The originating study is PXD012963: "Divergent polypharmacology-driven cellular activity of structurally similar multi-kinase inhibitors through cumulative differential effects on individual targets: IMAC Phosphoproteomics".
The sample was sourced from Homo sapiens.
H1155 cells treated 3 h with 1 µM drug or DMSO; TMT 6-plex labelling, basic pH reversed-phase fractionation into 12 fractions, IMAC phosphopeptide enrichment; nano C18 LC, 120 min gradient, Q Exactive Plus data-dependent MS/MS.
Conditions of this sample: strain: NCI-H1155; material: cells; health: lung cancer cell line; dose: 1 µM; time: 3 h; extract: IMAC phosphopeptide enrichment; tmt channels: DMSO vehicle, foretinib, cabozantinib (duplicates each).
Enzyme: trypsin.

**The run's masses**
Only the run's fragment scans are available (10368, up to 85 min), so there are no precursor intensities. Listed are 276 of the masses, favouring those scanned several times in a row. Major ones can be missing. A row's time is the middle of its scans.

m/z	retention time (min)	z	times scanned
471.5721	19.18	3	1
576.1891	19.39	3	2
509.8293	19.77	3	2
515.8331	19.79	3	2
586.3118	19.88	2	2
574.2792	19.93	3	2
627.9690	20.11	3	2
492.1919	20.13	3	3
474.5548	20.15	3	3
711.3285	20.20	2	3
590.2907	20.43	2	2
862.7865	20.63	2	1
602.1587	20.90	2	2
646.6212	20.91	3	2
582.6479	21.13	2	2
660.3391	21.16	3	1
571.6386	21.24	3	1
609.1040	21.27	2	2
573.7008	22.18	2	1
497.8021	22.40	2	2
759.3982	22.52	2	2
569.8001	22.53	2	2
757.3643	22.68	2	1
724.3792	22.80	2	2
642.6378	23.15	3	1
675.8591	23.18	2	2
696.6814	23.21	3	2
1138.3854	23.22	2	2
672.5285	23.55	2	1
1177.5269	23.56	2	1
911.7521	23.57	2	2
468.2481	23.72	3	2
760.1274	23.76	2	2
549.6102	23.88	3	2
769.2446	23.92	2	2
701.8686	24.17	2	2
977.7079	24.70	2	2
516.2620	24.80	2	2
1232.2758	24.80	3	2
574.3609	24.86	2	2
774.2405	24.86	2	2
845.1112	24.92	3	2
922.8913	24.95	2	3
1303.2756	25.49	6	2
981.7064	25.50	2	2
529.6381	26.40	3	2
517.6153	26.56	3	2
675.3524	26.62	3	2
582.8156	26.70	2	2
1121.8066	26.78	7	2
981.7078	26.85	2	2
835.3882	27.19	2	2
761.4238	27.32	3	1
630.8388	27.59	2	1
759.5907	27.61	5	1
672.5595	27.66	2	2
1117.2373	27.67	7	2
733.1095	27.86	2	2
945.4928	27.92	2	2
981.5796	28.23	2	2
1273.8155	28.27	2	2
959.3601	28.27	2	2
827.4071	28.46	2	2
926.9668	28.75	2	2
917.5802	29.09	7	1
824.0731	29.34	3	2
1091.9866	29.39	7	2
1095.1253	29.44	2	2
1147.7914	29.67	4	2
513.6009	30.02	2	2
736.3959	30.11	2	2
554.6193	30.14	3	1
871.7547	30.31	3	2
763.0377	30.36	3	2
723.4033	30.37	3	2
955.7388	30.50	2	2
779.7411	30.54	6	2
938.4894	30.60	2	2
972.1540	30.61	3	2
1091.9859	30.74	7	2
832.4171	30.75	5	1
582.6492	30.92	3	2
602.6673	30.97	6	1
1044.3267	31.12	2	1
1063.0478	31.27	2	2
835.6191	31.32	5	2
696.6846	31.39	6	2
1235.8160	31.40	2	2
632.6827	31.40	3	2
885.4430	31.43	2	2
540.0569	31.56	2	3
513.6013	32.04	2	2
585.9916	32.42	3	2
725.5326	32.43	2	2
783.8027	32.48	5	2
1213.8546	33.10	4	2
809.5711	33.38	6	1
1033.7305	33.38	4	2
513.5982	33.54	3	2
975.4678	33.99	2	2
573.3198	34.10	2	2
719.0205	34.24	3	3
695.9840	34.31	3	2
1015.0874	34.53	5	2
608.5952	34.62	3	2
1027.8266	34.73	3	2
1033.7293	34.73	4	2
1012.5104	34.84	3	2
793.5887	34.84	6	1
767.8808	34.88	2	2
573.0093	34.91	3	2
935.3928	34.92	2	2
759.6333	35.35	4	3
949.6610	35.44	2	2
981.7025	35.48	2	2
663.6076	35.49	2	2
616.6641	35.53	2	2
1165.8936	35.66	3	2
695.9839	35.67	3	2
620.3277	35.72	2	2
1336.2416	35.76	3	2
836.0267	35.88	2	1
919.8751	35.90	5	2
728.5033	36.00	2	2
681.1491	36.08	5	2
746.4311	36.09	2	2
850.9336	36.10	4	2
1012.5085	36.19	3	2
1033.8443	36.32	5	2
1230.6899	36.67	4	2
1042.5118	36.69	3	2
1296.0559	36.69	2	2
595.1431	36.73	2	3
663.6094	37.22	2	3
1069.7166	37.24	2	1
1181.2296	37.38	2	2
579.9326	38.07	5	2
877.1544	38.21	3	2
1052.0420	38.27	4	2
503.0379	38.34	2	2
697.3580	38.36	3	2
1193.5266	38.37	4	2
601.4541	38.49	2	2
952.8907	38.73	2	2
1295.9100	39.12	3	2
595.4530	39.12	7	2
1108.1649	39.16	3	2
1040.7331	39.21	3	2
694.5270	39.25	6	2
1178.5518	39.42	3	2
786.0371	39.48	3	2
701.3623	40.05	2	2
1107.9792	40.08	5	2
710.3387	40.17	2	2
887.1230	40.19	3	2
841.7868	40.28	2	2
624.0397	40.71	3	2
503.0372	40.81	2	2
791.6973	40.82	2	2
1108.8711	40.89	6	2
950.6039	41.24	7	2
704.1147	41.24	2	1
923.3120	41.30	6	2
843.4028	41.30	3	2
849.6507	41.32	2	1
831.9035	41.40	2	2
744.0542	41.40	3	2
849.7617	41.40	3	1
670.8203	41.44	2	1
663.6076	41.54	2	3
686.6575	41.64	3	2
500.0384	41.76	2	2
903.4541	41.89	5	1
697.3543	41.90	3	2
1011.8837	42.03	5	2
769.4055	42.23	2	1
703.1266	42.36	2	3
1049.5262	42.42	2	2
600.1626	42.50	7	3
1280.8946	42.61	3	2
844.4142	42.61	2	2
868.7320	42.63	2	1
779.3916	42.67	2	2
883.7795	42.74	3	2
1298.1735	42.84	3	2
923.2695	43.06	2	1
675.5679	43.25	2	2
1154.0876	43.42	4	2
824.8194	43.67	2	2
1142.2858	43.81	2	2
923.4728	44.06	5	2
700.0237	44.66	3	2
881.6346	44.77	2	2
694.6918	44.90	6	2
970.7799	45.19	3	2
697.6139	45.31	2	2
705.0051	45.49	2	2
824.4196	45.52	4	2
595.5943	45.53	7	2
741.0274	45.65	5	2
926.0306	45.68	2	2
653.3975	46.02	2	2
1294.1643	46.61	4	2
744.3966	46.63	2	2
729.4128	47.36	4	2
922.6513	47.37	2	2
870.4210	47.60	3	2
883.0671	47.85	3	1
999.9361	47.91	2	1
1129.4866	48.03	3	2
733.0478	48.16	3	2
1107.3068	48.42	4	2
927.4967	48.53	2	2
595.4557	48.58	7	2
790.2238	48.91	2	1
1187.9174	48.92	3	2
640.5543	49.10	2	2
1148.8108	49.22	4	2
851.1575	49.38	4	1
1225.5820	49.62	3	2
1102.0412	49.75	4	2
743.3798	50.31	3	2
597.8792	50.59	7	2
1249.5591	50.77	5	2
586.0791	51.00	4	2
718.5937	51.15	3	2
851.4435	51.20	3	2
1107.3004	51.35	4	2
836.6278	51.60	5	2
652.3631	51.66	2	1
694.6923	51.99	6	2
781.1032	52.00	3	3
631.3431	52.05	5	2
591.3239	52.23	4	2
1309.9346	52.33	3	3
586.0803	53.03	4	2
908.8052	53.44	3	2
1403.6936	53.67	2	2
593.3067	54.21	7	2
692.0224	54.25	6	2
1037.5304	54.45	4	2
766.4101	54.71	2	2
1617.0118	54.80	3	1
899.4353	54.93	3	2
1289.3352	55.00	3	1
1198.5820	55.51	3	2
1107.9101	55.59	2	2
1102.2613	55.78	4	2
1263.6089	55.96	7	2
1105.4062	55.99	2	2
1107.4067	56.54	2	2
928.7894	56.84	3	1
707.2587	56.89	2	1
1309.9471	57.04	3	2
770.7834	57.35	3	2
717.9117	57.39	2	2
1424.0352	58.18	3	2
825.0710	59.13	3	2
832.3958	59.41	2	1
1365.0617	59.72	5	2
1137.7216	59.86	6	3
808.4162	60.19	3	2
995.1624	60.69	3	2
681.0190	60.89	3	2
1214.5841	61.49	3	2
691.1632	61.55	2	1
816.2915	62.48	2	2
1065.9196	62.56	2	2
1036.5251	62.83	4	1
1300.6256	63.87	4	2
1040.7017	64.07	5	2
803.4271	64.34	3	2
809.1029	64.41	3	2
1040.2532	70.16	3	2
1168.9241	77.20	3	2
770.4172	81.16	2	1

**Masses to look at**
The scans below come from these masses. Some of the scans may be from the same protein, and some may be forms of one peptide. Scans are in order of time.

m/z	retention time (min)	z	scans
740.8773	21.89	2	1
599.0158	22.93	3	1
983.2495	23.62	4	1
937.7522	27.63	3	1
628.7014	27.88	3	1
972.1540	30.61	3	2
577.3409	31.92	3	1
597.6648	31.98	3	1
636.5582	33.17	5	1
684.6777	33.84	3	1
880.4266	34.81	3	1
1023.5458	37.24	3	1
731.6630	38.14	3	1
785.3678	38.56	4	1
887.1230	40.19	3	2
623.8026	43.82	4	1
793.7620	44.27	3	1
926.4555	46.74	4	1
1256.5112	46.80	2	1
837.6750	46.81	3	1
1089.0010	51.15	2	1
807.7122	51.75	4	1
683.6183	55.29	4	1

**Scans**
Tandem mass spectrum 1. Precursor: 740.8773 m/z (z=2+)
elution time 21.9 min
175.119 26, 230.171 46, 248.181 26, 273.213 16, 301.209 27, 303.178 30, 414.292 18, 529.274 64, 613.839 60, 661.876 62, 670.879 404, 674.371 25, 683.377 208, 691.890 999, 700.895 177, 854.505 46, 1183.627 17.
First choice: [TMT6plex]-ALGSARS[Phospho]PEGAR (0.75); else [TMT6plex]-ALGS[Phospho]ARSPEGAR (0.15)
Too few site-determining ions to place the modification firmly.
From: G protein-regulated inducer of neurite outgrowth 1 (GPRIN1, Q7Z2K8)
Assignments for the first candidate:
p-H3PO4++ 691.890
y5 529.274
b7-H3PO4 854.505
whole tag 230.171
y3 303.178
b1 301.209
y1 175.119
b2 414.292
a1 273.213

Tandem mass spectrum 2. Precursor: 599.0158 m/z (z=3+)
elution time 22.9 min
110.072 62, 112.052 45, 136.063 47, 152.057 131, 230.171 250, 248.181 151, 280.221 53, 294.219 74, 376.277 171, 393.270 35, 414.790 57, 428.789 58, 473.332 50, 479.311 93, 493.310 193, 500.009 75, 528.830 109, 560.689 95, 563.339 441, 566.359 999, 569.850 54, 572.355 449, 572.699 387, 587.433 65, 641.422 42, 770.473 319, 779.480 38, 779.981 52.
First choice: [TMT6plex]-K[TMT6plex]PTAEAS[Phospho]PVK[TMT6plex] (0.99)
From: Uncharacterized protein C15orf39 (C15orf39, Q6ZRI6)
Assignments:
p-H3PO4+++ 566.359
b7-H3PO4++ 563.339
whole tag 230.171
b5++ 493.310
y1 376.277
b6++ 528.830
b1++ 294.219
b1 587.433
b4++ 428.789
y4-H3PO4 641.422
b3++ 393.270

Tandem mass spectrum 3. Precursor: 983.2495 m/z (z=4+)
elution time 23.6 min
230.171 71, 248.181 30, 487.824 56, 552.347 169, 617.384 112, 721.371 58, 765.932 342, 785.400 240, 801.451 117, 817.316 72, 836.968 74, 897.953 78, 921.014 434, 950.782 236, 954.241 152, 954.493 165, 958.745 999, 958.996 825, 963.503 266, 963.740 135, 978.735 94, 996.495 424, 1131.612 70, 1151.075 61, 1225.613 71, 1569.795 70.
First choice: [Acetyl]-MEEGGRDK[TMT6plex]APVQPQQS[Phospho]PAAAPGGTDEK[TMT6plex]PSGK[TMT6plex] (0.90)
From: 26S proteasome non-ATPase regulatory subunit 2 (PSMD2, Q13200)
Assignments:
y15++ 921.014
b16-H3PO4++ 996.495
y11++ 765.932
b12++ 785.400
y6++ 552.347
y12++ 801.451
y4 617.384
b14++ 897.953
y13++ 836.968
b7 817.316
whole tag 230.171
b12 1569.795
b11++ 721.371
y5++ 487.824

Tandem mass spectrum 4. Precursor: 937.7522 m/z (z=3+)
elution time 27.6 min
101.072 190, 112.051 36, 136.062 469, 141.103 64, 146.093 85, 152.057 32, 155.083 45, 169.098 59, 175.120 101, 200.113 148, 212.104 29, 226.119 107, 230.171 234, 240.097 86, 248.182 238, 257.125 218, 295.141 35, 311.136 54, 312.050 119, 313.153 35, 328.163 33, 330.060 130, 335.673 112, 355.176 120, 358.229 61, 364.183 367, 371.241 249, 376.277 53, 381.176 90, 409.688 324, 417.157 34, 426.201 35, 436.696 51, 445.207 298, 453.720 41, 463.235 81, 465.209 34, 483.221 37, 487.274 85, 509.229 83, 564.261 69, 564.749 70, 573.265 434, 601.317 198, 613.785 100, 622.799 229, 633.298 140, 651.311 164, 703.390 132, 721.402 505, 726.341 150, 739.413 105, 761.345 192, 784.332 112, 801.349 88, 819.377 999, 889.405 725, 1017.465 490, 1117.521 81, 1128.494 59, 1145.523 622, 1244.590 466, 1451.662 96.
First choice: [TMT6plex]-QENC[Carbamidomethyl]GAQQVPAGPGTST[Phospho]PPSS[Phospho]PVR (0.60); else [TMT6plex]-QENC[Carbamidomethyl]GAQQVPAGPGTS[Phospho]TPPSS[Phospho]PVR (0.25); else [TMT6plex]-QENC[Carbamidomethyl]GAQQVPAGPGT[Phospho]STPPSS[Phospho]PVR (0.10)
Too few site-determining ions to place the modification firmly.
From: tRNA-dihydrouridine(47) synthase [NAD(P)(+)]-like (DUS3L, Q96G46)
Assignments for the first candidate:
y7 819.377
b6 889.405
b8 1145.523
y7-H3PO4 721.402
b7 1017.465
b9 1244.590
y3 371.241
whole tag 230.171
internal QQ 257.125
b3 601.317
b4 761.345
immonium Q 101.072
y15++ 784.332
internal PAG 226.119
y1 175.120
b5-NH3 801.349
b2 487.274
a8 1117.521
internal PA-CO 141.103
b1 358.229
b8-NH3 1128.494
internal PA 169.098
internal GP 155.083
internal GPGT 313.153
internal C[Carbamidomethyl]GAQ 417.157
internal AQQ 328.163
internal GPG 212.104

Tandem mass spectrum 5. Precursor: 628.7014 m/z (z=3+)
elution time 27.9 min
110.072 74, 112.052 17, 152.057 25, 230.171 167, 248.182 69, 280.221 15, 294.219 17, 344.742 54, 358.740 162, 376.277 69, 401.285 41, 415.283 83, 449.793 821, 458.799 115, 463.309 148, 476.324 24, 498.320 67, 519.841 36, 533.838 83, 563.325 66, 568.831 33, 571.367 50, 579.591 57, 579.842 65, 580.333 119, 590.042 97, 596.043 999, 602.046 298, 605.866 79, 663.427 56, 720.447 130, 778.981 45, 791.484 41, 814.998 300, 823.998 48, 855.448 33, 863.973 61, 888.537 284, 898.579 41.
First choice: [TMT6plex]-K[TMT6plex]ELS[Phospho]PAGSISK[TMT6plex] (0.99)
From: Poly(A)-specific ribonuclease PARN (PARN, O95453)
Assignments:
p-H3PO4+++ 596.043
b4-H3PO4++ 449.793
y7 888.537
whole tag 230.171
b2++ 358.740
y2 463.309
y5 720.447
b6-H3PO4++ 533.838
b3++ 415.283
b8-H3PO4++ 605.866
y1 376.277
b5-H3PO4++ 498.320
y4 663.427
b4-H3PO4 898.579
y6 791.484
b1++ 294.219

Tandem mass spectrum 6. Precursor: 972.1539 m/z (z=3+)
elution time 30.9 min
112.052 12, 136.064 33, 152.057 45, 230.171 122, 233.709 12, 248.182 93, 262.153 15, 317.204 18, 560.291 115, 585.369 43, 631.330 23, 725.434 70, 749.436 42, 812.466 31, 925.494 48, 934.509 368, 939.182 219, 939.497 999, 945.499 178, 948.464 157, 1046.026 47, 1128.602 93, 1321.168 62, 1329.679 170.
First choice: [TMT6plex]-SQDATFS[Phospho]PGSEQAEK[TMT6plex]SPGPIVSR with an M+1 precursor (0.80); else [TMT6plex]-SQDAT[Phospho]FSPGSEQAEK[TMT6plex]SPGPIVSR with an M+1 precursor (0.10)
Too few site-determining ions to place the modification firmly.
From: Zinc finger C3HC-type protein 1 (ZC3HC1, Q86WB0)
Assignments for the first candidate:
y16++ 934.509
b7-H3PO4 948.464
whole tag 230.171
b3 560.291
y20-H3PO4++ 1128.602
y7 725.434
b16-H3PO4++ 1046.026
y9++ 585.369
y12++ 749.436
y8 812.466
b4 631.330
b1 317.204
y2 262.153

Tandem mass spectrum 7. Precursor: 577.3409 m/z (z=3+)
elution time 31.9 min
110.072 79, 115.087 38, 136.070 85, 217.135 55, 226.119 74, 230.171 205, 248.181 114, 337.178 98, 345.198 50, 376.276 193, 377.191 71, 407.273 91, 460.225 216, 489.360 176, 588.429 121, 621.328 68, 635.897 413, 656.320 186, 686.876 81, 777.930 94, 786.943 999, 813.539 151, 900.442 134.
First choice: [TMT6plex]-DDGRPFPQVIK[TMT6plex] (0.99)
From: Fructose-bisphosphate aldolase A (ALDOA, P04075)
Assignments:
y9++ 635.897
b2 460.225
whole tag 230.171
y1 376.276
b4-NH3 656.320
y2 489.360
y5 813.539
b6-NH3 900.442
y3 588.429
b4++ 337.178
y5++ 407.273
internal PQ 226.119
b5-NH3++ 377.191
b9++ 621.328
b1 345.198

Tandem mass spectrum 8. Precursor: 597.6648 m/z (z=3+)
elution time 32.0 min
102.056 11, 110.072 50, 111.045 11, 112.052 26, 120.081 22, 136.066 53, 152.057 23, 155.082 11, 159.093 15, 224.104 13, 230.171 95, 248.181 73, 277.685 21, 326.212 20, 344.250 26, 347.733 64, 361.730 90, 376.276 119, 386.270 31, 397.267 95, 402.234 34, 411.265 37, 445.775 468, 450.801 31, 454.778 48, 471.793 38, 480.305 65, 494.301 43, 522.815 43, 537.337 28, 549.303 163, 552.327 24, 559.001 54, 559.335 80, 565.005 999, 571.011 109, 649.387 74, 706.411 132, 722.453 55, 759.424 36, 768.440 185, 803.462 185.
First choice: [TMT6plex]-RPAPAVS[Phospho]PGSWK[TMT6plex] (0.99)
From: Chromosome alignment-maintaining phosphoprotein 1 (CHAMP1, Q96JM3)
Assignments:
p-H3PO4+++ 565.005
b7-H3PO4++ 445.775
y5 803.462
y4 706.411
y1 376.276
whole tag 230.171
b5++ 361.730
y3 649.387
b5 722.453
b9-H3PO4++ 522.815
b8-H3PO4++ 494.301
b6++ 411.265
y5++ 402.234
b1 386.270
b3-NH3 537.337
b3++ 277.685
b4++ 326.212
immonium W 159.093
internal PG 155.082

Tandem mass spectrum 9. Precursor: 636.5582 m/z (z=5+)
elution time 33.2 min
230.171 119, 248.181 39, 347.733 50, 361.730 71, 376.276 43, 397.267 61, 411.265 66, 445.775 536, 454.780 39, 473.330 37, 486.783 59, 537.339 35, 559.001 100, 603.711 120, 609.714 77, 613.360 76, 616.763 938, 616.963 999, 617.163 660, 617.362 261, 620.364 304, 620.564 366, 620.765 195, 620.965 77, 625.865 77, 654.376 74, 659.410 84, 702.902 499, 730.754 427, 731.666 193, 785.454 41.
First choice: [TMT6plex]-RPAPAVS[Phospho]PGSWK[TMT6plex]PGPPGSPRPWK[TMT6plex] with an M+2 precursor (0.85); else another sequence or form (0.15)
From: Chromosome alignment-maintaining phosphoprotein 1 (CHAMP1, Q96JM3)
Assignments:
b7-H3PO4++ 445.775
y11++ 702.902
whole tag 230.171
y3 659.410
y9++ 625.865
y10++ 654.376
b5++ 361.730
b6++ 411.265
y1 376.276
internal PGSWK[TMT6plex] 785.454
b3-NH3 537.339

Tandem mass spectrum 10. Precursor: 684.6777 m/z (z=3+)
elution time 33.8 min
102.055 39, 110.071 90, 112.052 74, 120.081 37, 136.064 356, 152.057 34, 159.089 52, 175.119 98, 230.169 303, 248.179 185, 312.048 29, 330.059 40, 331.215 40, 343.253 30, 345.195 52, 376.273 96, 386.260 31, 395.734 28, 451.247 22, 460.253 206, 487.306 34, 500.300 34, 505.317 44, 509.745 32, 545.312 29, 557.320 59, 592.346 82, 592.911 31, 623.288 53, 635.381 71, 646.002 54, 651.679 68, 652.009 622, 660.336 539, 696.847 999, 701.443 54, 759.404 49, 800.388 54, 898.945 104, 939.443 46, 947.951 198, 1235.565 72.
First choice: [TMT6plex]-DLSDPFNDEEK[TMT6plex]ER (0.99)
From: Ubinuclein-1 (UBN1, Q9NPG3)
Assignments:
y9++ 696.847
b4 660.336
whole tag 230.169
y5++ 460.253
y1 175.119
b1 345.195
y3++ 331.215
immonium E 102.055
immonium F 120.081
b3 545.312
y4++ 395.734
y5-H2O++ 451.247

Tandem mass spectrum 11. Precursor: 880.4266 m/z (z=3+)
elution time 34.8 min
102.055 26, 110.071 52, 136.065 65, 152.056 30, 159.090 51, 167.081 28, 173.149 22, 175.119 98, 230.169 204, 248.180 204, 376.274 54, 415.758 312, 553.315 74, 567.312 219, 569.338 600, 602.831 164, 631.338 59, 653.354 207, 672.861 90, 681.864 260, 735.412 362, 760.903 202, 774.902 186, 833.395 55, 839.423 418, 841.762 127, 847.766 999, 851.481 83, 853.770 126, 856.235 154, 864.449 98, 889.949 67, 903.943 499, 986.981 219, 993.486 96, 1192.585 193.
First choice: [TMT6plex]-QK[TMT6plex]DSSEATGWEEPS[Phospho]PPSIR (0.99)
From: Trinucleotide repeat-containing gene 6C protein (TNRC6C, Q9HCJ0)
Assignments:
p-H3PO4+++ 847.766
y5 569.338
b12++ 903.943
b11++ 839.423
y7-H3PO4 735.412
b3++ 415.758
b9++ 681.864
b6++ 567.312
b14-H3PO4++ 986.981
b8++ 653.354
whole tag 230.169
b10++ 774.902
b7++ 602.831
y8-H3PO4 864.449
y1 175.119
y9-H3PO4 993.486
b9-H2O++ 672.861
y7 833.395
immonium W 159.090
immonium E 102.055

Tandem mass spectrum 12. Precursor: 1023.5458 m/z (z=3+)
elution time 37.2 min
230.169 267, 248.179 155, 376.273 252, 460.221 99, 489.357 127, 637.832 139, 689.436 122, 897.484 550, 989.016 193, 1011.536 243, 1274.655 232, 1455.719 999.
First choice: [TMT6plex]-DDNK[TMT6plex]DIDSEK[TMT6plex]EAAMEAEIK[TMT6plex] with an M+1 precursor (0.90)
From: Transcription elongation regulator 1 (TCERG1, O14776)
Assignments:
y12++ 897.484
whole tag 230.169
y1 376.273
y14++ 1011.536
b7 1274.655
b11++ 989.016
b7++ 637.832
y2 489.357
y4 689.436
b2 460.221

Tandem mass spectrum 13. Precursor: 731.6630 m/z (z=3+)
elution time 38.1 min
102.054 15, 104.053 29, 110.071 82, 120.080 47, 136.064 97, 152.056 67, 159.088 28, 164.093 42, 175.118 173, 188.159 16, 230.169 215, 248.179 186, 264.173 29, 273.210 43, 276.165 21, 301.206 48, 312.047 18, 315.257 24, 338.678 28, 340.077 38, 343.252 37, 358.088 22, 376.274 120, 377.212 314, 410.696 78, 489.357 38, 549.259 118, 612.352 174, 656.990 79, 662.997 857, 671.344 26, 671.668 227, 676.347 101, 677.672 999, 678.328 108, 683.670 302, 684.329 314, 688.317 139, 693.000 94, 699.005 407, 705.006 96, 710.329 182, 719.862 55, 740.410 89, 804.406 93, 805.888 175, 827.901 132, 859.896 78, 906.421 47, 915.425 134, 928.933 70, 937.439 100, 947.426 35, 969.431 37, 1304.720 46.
First choice: [TMT6plex]-AM[Oxidation]LDQLMGTS[Phospho]RDGDTTR (0.75); else [TMT6plex]-AM[Oxidation]LDQLMGT[Phospho]SRDGDTTR (0.20)
Too few site-determining ions to place the modification firmly.
From: Putative RNA-binding protein Luc7-like 2 (LUC7L2, Q9Y383)
Assignments for the first candidate:
p-H3PO4+++ 699.005
y3 377.212
whole tag 230.169
y13-H3PO4++ 710.329
b4-CH4SO 612.352
y1 175.118
y5 549.259
b4 676.347
b5 804.406
b5-CH4SO 740.410
b14-H3PO4++ 859.896
y7++ 410.696
b1 301.206
a1 273.210
immonium M 104.053
y2 276.165

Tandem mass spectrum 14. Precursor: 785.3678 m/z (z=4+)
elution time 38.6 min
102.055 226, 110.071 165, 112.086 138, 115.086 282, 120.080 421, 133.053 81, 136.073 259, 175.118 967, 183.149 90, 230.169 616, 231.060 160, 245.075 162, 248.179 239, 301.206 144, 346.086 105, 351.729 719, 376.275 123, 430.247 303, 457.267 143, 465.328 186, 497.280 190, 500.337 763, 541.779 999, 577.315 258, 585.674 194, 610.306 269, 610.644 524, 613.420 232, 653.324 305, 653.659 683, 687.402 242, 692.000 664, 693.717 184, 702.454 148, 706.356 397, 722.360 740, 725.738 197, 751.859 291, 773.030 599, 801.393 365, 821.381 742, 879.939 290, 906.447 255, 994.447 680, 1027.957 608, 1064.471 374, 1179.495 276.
First choice: [TMT6plex]-AEFEDQDDEARVQYEGFRPGMYVR with an M+2 precursor (0.98)
From: Ribosome biogenesis protein BMS1 homolog (BMS1, Q14692)
Assignments:
y9++ 541.779
y1 175.118
b5 821.381
y6 722.360
y16+++ 13C 653.659
whole tag 230.169
b15++ 1027.957
y15+++ 13C 610.644
immonium F 120.080
b4 706.356
b7 1064.471
y13++ 801.393
y16+++ 653.324
b2 430.247
y12++ 751.859
b8 1179.495
y15+++ 610.306
immonium Y 136.073
b3 577.315
y15-NH3++ 906.447
immonium E 102.055
internal ED 245.075
internal DD 231.060
b1 301.206
immonium R-NH3 112.086

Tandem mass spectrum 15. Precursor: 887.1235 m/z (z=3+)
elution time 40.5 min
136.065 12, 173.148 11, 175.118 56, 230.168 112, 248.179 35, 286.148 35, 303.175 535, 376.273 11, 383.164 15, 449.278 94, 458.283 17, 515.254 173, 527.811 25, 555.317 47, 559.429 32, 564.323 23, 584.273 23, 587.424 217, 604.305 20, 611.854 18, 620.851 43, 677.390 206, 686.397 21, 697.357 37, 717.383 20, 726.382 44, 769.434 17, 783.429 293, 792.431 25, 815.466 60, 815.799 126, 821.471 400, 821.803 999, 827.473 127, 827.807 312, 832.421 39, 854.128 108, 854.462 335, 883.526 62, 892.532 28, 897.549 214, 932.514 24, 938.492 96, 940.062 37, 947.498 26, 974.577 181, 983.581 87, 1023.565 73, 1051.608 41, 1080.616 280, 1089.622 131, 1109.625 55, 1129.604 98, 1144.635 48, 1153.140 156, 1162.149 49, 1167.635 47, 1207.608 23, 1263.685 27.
First choice: [TMT6plex]-K[TMT6plex]PSGS[Phospho]PDLWK[TMT6plex]LS[Phospho]PDQR with an M+1 precursor (0.90); else [TMT6plex]-K[TMT6plex]PS[Phospho]GSPDLWK[TMT6plex]LS[Phospho]PDQR with an M+1 precursor (0.05)
Too few site-determining ions to place the modification firmly.
From: Chromosome alignment-maintaining phosphoprotein 1 (CHAMP1, Q96JM3)
Assignments for the first candidate:
y2 303.175
p-H3PO4+++ 13C 854.462
y11-H3PO4++ 783.429
b1 587.424
b5-H3PO4 897.549
y9-H3PO4++ 677.390
y4 515.254
whole tag 230.168
p-H3PO4+++ 854.128
b14-H3PO4++ 1129.604
b5-H3PO4++ 449.278
b12-H3PO4++ 1023.565
b10-H3PO4++ 883.526
y1 175.118
b7-H3PO4 1109.625
b7-H3PO4++ 555.317
y9++ 726.382
y8-H3PO4++ 620.851
y11++ 832.421
b11-H3PO4++ 940.062
y6-H3PO4 697.357
y2-NH3 286.148
a1 559.429
y7-H3PO4++ 527.811
b10++ 932.514
y5-H3PO4 584.273
b7 1207.608
b7++ 604.305
b8-H3PO4++ 611.854

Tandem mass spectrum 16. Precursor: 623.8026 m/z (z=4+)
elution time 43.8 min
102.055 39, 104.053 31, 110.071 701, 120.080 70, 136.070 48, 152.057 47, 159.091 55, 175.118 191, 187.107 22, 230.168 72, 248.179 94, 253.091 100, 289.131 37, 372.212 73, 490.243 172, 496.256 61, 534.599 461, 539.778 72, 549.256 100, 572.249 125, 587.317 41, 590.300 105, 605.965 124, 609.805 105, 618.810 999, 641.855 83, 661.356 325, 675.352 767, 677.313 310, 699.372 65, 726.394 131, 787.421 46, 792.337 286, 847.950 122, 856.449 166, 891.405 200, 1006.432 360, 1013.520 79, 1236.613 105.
First choice: [TMT6plex]-GREMFEVTGLHDVDQGWMR (0.99)
From: Chitinase domain-containing protein 1 (CHID1, Q9BWS9)
Assignments:
b9++ 618.810
b10++ 675.352
immonium H 110.071
b12+++ 534.599
y8 1006.432
y5 677.313
y6 792.337
y7 891.405
y1 175.118
b6++ 490.243
y9++ 572.249
b14+++ 605.965
b8++ 590.300
b9 1236.613
b9-H2O++ 609.805
y4 549.256
internal HD 253.091
whole tag 230.168
b7++ 539.778
immonium F 120.080
b11+++ 496.256
immonium W 159.091
immonium E 102.055
y2-NH3 289.131
immonium M 104.053

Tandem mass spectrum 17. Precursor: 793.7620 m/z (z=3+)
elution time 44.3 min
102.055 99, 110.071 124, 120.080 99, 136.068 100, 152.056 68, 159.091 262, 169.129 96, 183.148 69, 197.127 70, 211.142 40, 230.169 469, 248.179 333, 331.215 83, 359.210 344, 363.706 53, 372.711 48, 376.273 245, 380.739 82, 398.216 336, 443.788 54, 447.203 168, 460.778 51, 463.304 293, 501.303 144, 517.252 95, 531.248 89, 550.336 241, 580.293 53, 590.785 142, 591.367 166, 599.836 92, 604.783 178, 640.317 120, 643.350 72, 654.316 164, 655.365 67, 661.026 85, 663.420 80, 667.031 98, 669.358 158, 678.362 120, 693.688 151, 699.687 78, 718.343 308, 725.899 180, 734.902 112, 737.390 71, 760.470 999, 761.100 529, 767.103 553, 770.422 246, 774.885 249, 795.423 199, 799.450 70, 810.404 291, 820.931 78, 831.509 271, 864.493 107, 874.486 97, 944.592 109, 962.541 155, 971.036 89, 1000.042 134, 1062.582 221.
First choice: [TMT6plex]-EPGGRS[Phospho]PAFVQLAPLSSK[TMT6plex] (0.99)
From: Host cell factor 1 (HCFC1, P51610)
Assignments:
y5 760.470
p-H3PO4+++ 761.100
whole tag 230.169
b1 359.210
b6-H3PO4++ 398.216
b11++ 718.343
y2 463.304
b13++ 810.404
y6 831.509
b12++ 774.885
y1 376.273
y3 550.336
b6-H3PO4 795.423
b12-H3PO4++ 725.899
b9++ 604.783
b6++ 447.203
b10++ 654.316
b11-H3PO4++ 669.358
y7 944.592
immonium E 102.055
immonium F 120.080
b8++ 531.248
a1 331.215
y5++ 380.739
y4 663.420
internal PL-CO 183.148
b5++ 363.706
internal PL 211.142

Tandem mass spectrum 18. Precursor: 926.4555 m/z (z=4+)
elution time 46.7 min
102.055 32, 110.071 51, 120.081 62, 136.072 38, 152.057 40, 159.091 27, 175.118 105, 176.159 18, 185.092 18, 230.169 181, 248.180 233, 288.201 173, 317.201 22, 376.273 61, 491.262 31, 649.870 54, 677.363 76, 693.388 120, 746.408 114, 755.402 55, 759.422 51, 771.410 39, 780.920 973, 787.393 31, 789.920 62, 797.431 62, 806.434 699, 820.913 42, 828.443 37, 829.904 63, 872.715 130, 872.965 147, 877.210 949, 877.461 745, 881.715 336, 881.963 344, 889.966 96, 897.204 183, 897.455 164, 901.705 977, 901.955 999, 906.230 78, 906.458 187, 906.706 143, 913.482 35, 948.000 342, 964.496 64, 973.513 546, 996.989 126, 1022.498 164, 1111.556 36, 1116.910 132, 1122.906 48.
First choice: [TMT6plex]-SSSVSPSSWK[TMT6plex]S[Phospho]PPAS[Phospho]PESWK[TMT6plex]SGPPELR with an M+1 precursor (0.85); else another sequence or form (0.15)
From: Chromosome alignment-maintaining phosphoprotein 1 (CHAMP1, Q96JM3)
Assignments:
p-H3PO4++++ 13C 901.955
p-H3PO4++++ 901.705
b11-H3PO4++ 780.920
y12++ 806.434
y16-H3PO4++ 973.513
whole tag 230.169
y2 288.201
y16++ 1022.498
b15-H3PO4++ 996.989
y10++ 693.388
b10++ 746.408
y1 175.118
b5 677.363
b11++ 829.904
y12-H2O++ 797.431
y7 755.402
y9++ 649.870
b14-H3PO4++ 913.482
immonium E 102.055
b3 491.262
immonium W 159.091
b1 317.201
internal SP 185.092

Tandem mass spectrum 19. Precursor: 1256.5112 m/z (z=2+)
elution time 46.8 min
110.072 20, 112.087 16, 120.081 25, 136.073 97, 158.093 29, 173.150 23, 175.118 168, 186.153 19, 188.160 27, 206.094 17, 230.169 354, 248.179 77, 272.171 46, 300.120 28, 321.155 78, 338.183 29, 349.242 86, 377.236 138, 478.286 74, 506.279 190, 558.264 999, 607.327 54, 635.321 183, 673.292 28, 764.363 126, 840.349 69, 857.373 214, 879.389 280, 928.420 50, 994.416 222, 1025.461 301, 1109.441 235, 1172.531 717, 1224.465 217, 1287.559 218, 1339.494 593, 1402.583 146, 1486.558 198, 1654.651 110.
First choice: [TMT6plex]-FEEEDDDDDFPAPSDGYYR with an M+1 precursor (0.99)
From: Synaptic vesicle glycoprotein 2A (SV2A, Q7L0J3)
Assignments:
y4 558.264
y10 1172.531
b9 1339.494
whole tag 230.169
y9 1025.461
b5 879.389
b7 1109.441
b6 994.416
y11 1287.559
b8 1224.465
y7 857.373
b10 1486.558
b2 506.279
b3 635.321
y1 175.118
y12 1402.583
b1 377.236
b4 764.363
b12 1654.651
immonium Y 136.073
a1 349.242
y2-NH3 321.155
a2 478.286
y7-NH3 840.349
a3 607.327
y8 928.420
y1-NH3 158.093
y2 338.183
y5 673.292
immonium F 120.081
immonium R-NH3 112.087

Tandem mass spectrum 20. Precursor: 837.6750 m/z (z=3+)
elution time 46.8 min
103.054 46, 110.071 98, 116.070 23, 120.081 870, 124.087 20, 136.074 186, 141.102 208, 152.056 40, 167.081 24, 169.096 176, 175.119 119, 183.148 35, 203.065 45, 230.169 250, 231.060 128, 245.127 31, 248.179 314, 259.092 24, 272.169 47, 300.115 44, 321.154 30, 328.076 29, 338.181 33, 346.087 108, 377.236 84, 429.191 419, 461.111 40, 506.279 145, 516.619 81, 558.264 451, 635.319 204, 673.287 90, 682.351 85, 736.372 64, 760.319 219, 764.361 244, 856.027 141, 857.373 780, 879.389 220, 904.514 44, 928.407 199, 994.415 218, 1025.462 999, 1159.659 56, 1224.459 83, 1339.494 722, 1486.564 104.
First choice: [TMT6plex]-FEEEDDDDDFPAPSDGYYR (0.99)
From: Synaptic vesicle glycoprotein 2A (SV2A, Q7L0J3)
Assignments:
y9 1025.462
immonium F 120.081
y7 857.373
b9 1339.494
y4 558.264
y7++ 429.191
whole tag 230.169
b4 764.361
b5 879.389
y6 760.319
b6 994.415
internal PA-CO 141.102
b3 635.319
y8 928.407
immonium Y 136.074
internal PA 169.096
b2 506.279
internal DD 231.060
y1 175.119
internal DDD 346.087
b10 1486.564
y5 673.287
b1 377.236
b8 1224.459
a4 736.372
internal SD 203.065
internal PSD 300.115
internal DDDD 461.111
y2 338.181
internal FP 245.127
y2-NH3 321.154
internal EE 259.092

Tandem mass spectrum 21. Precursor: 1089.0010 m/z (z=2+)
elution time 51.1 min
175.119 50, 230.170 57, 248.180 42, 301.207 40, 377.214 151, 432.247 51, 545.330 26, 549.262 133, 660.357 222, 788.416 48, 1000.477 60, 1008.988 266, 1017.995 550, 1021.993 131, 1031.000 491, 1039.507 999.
First choice: [TMT6plex]-AMLDQLMGTS[Phospho]RDGDTTR (0.65); else [TMT6plex]-AMLDQLMGT[Phospho]SRDGDTTR (0.30)
Too few site-determining ions to place the modification firmly.
From: Putative RNA-binding protein Luc7-like 2 (LUC7L2, Q9Y383)
Assignments for the first candidate:
b4 660.357
y3 377.214
y5 549.262
whole tag 230.170
b2 432.247
y1 175.119
b5 788.416
b1 301.207
b3 545.330

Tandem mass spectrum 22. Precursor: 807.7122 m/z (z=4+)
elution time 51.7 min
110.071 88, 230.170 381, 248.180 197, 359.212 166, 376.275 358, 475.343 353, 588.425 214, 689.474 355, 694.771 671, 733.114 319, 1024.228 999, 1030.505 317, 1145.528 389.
First choice: [TMT6plex]-EWQELDDAEK[TMT6plex]VQREPLLTLVK[TMT6plex] with an M+1 precursor (0.85); else another sequence or form (0.15)
From: 26S proteasome non-ATPase regulatory subunit 2 (PSMD2, Q13200)
Assignments:
y14+++ 694.771
b7 1145.528
whole tag 230.170
y1 376.275
y4 689.474
y2 475.343
y15+++ 733.114
b6 1030.505
y3 588.425
b1 359.212

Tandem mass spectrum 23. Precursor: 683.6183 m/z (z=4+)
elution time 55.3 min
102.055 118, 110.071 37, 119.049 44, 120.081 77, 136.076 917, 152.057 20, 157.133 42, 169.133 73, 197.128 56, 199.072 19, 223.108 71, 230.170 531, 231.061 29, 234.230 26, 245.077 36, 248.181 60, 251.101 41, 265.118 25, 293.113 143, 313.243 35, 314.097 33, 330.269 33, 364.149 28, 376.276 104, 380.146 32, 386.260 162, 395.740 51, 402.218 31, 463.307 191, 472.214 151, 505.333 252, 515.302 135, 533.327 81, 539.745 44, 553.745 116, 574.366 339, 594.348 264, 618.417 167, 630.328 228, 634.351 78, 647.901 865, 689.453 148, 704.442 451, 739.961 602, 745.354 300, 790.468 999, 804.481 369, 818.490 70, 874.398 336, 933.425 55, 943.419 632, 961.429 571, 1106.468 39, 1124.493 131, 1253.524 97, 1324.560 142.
First choice: [TMT6plex]-DGIDDESYEAIFK[TMT6plex]PVMSK[TMT6plex] (0.99)
From: Histone deacetylase 1 (HDAC1, Q13547)
Assignments:
y5 790.468
immonium Y 136.076
y7++ 647.901
b7-H2O 943.419
y9++ 739.961
b7 961.429
whole tag 230.170
y8++ 704.442
y10++ 804.481
y6++ 574.366
b6 874.398
b5 745.354
y3 594.348
internal FK[TMT6plex] 505.333
b4 630.328
y2 463.307
internal IFK[TMT6plex] 618.417
internal AIFK[TMT6plex] 689.453
internal YE 293.113
b10 1324.560
b3 515.302
b8 1124.493
immonium E 102.055
y1 376.276
b9 1253.524
immonium F 120.081
internal PV-CO 169.133
internal SY-CO 223.108
internal PV 197.128
y5++ 395.740
internal SY 251.101
internal DE 245.077
internal ESY 380.146
b2 402.218
internal DD 231.061
internal YEA 364.149
internal YE-CO 265.118

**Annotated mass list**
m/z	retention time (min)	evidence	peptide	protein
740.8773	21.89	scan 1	[TMT6plex]-ALGSARS[Phospho]PEGAR (site uncertain)	GPRIN1
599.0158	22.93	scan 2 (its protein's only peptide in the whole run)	[TMT6plex]-K[TMT6plex]PTAEAS[Phospho]PVK[TMT6plex]	C15orf39 (rests on one peptide)
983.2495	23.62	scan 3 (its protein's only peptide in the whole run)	[Acetyl]-MEEGGRDK[TMT6plex]APVQPQQS[Phospho]PAAAPGGTDEK[TMT6plex]PSGK[TMT6plex]	PSMD2 (rests on one peptide)
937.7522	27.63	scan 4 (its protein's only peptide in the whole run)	[TMT6plex]-QENC[Carbamidomethyl]GAQQVPAGPGTST[Phospho]PPSS[Phospho]PVR (site uncertain)	DUS3L (rests on one peptide)
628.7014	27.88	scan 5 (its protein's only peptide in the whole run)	[TMT6plex]-K[TMT6plex]ELS[Phospho]PAGSISK[TMT6plex]	PARN (rests on one peptide)
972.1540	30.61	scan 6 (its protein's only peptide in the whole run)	[TMT6plex]-SQDATFS[Phospho]PGSEQAEK[TMT6plex]SPGPIVSR with an M+1 precursor (site uncertain)	ZC3HC1 (rests on one peptide)
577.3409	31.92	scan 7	[TMT6plex]-DDGRPFPQVIK[TMT6plex]	ALDOA
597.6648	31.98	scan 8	[TMT6plex]-RPAPAVS[Phospho]PGSWK[TMT6plex]	CHAMP1
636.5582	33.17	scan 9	[TMT6plex]-RPAPAVS[Phospho]PGSWK[TMT6plex]PGPPGSPRPWK[TMT6plex] with an M+2 precursor	CHAMP1
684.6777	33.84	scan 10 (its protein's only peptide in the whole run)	[TMT6plex]-DLSDPFNDEEK[TMT6plex]ER	UBN1 (rests on one peptide)
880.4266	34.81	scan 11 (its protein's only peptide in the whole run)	[TMT6plex]-QK[TMT6plex]DSSEATGWEEPS[Phospho]PPSIR	TNRC6C (rests on one peptide)
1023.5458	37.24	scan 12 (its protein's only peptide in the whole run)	[TMT6plex]-DDNK[TMT6plex]DIDSEK[TMT6plex]EAAMEAEIK[TMT6plex] with an M+1 precursor	TCERG1 (rests on one peptide)
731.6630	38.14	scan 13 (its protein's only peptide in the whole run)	[TMT6plex]-AM[Oxidation]LDQLMGTS[Phospho]RDGDTTR (site uncertain)	LUC7L2 (rests on one peptide)
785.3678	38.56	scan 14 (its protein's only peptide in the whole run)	[TMT6plex]-AEFEDQDDEARVQYEGFRPGMYVR with an M+2 precursor	BMS1 (rests on one peptide)
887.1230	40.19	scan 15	[TMT6plex]-K[TMT6plex]PSGS[Phospho]PDLWK[TMT6plex]LS[Phospho]PDQR with an M+1 precursor (site uncertain)	CHAMP1
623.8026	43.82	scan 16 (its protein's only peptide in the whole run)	[TMT6plex]-GREMFEVTGLHDVDQGWMR	CHID1 (rests on one peptide)
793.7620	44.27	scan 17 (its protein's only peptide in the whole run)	[TMT6plex]-EPGGRS[Phospho]PAFVQLAPLSSK[TMT6plex]	HCFC1 (rests on one peptide)
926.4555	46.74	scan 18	[TMT6plex]-SSSVSPSSWK[TMT6plex]S[Phospho]PPAS[Phospho]PESWK[TMT6plex]SGPPELR with an M+1 precursor	CHAMP1
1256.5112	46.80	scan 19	[TMT6plex]-FEEEDDDDDFPAPSDGYYR with an M+1 precursor	SV2A
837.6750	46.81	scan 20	[TMT6plex]-FEEEDDDDDFPAPSDGYYR	SV2A
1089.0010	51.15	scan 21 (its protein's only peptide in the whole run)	[TMT6plex]-AMLDQLMGTS[Phospho]RDGDTTR (site uncertain)	LUC7L2 (rests on one peptide)
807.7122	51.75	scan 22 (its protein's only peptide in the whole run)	[TMT6plex]-EWQELDDAEK[TMT6plex]VQREPLLTLVK[TMT6plex] with an M+1 precursor	PSMD2 (rests on one peptide)
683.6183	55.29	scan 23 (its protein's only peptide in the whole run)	[TMT6plex]-DGIDDESYEAIFK[TMT6plex]PVMSK[TMT6plex]	HDAC1 (rests on one peptide)

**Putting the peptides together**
- Scans 3 and 22: 2 peptides of 26S proteasome non-ATPase regulatory subunit 2 (PSMD2, Q13200). These scans cover residues 1-31 and 169-189 of its 908 residues.
- Scans 8, 9, 15 and 18: 4 peptides of Chromosome alignment-maintaining phosphoprotein 1 (CHAMP1, Q96JM3). These scans cover residues 302-324, 372-398 and 441-456 of its 812 residues.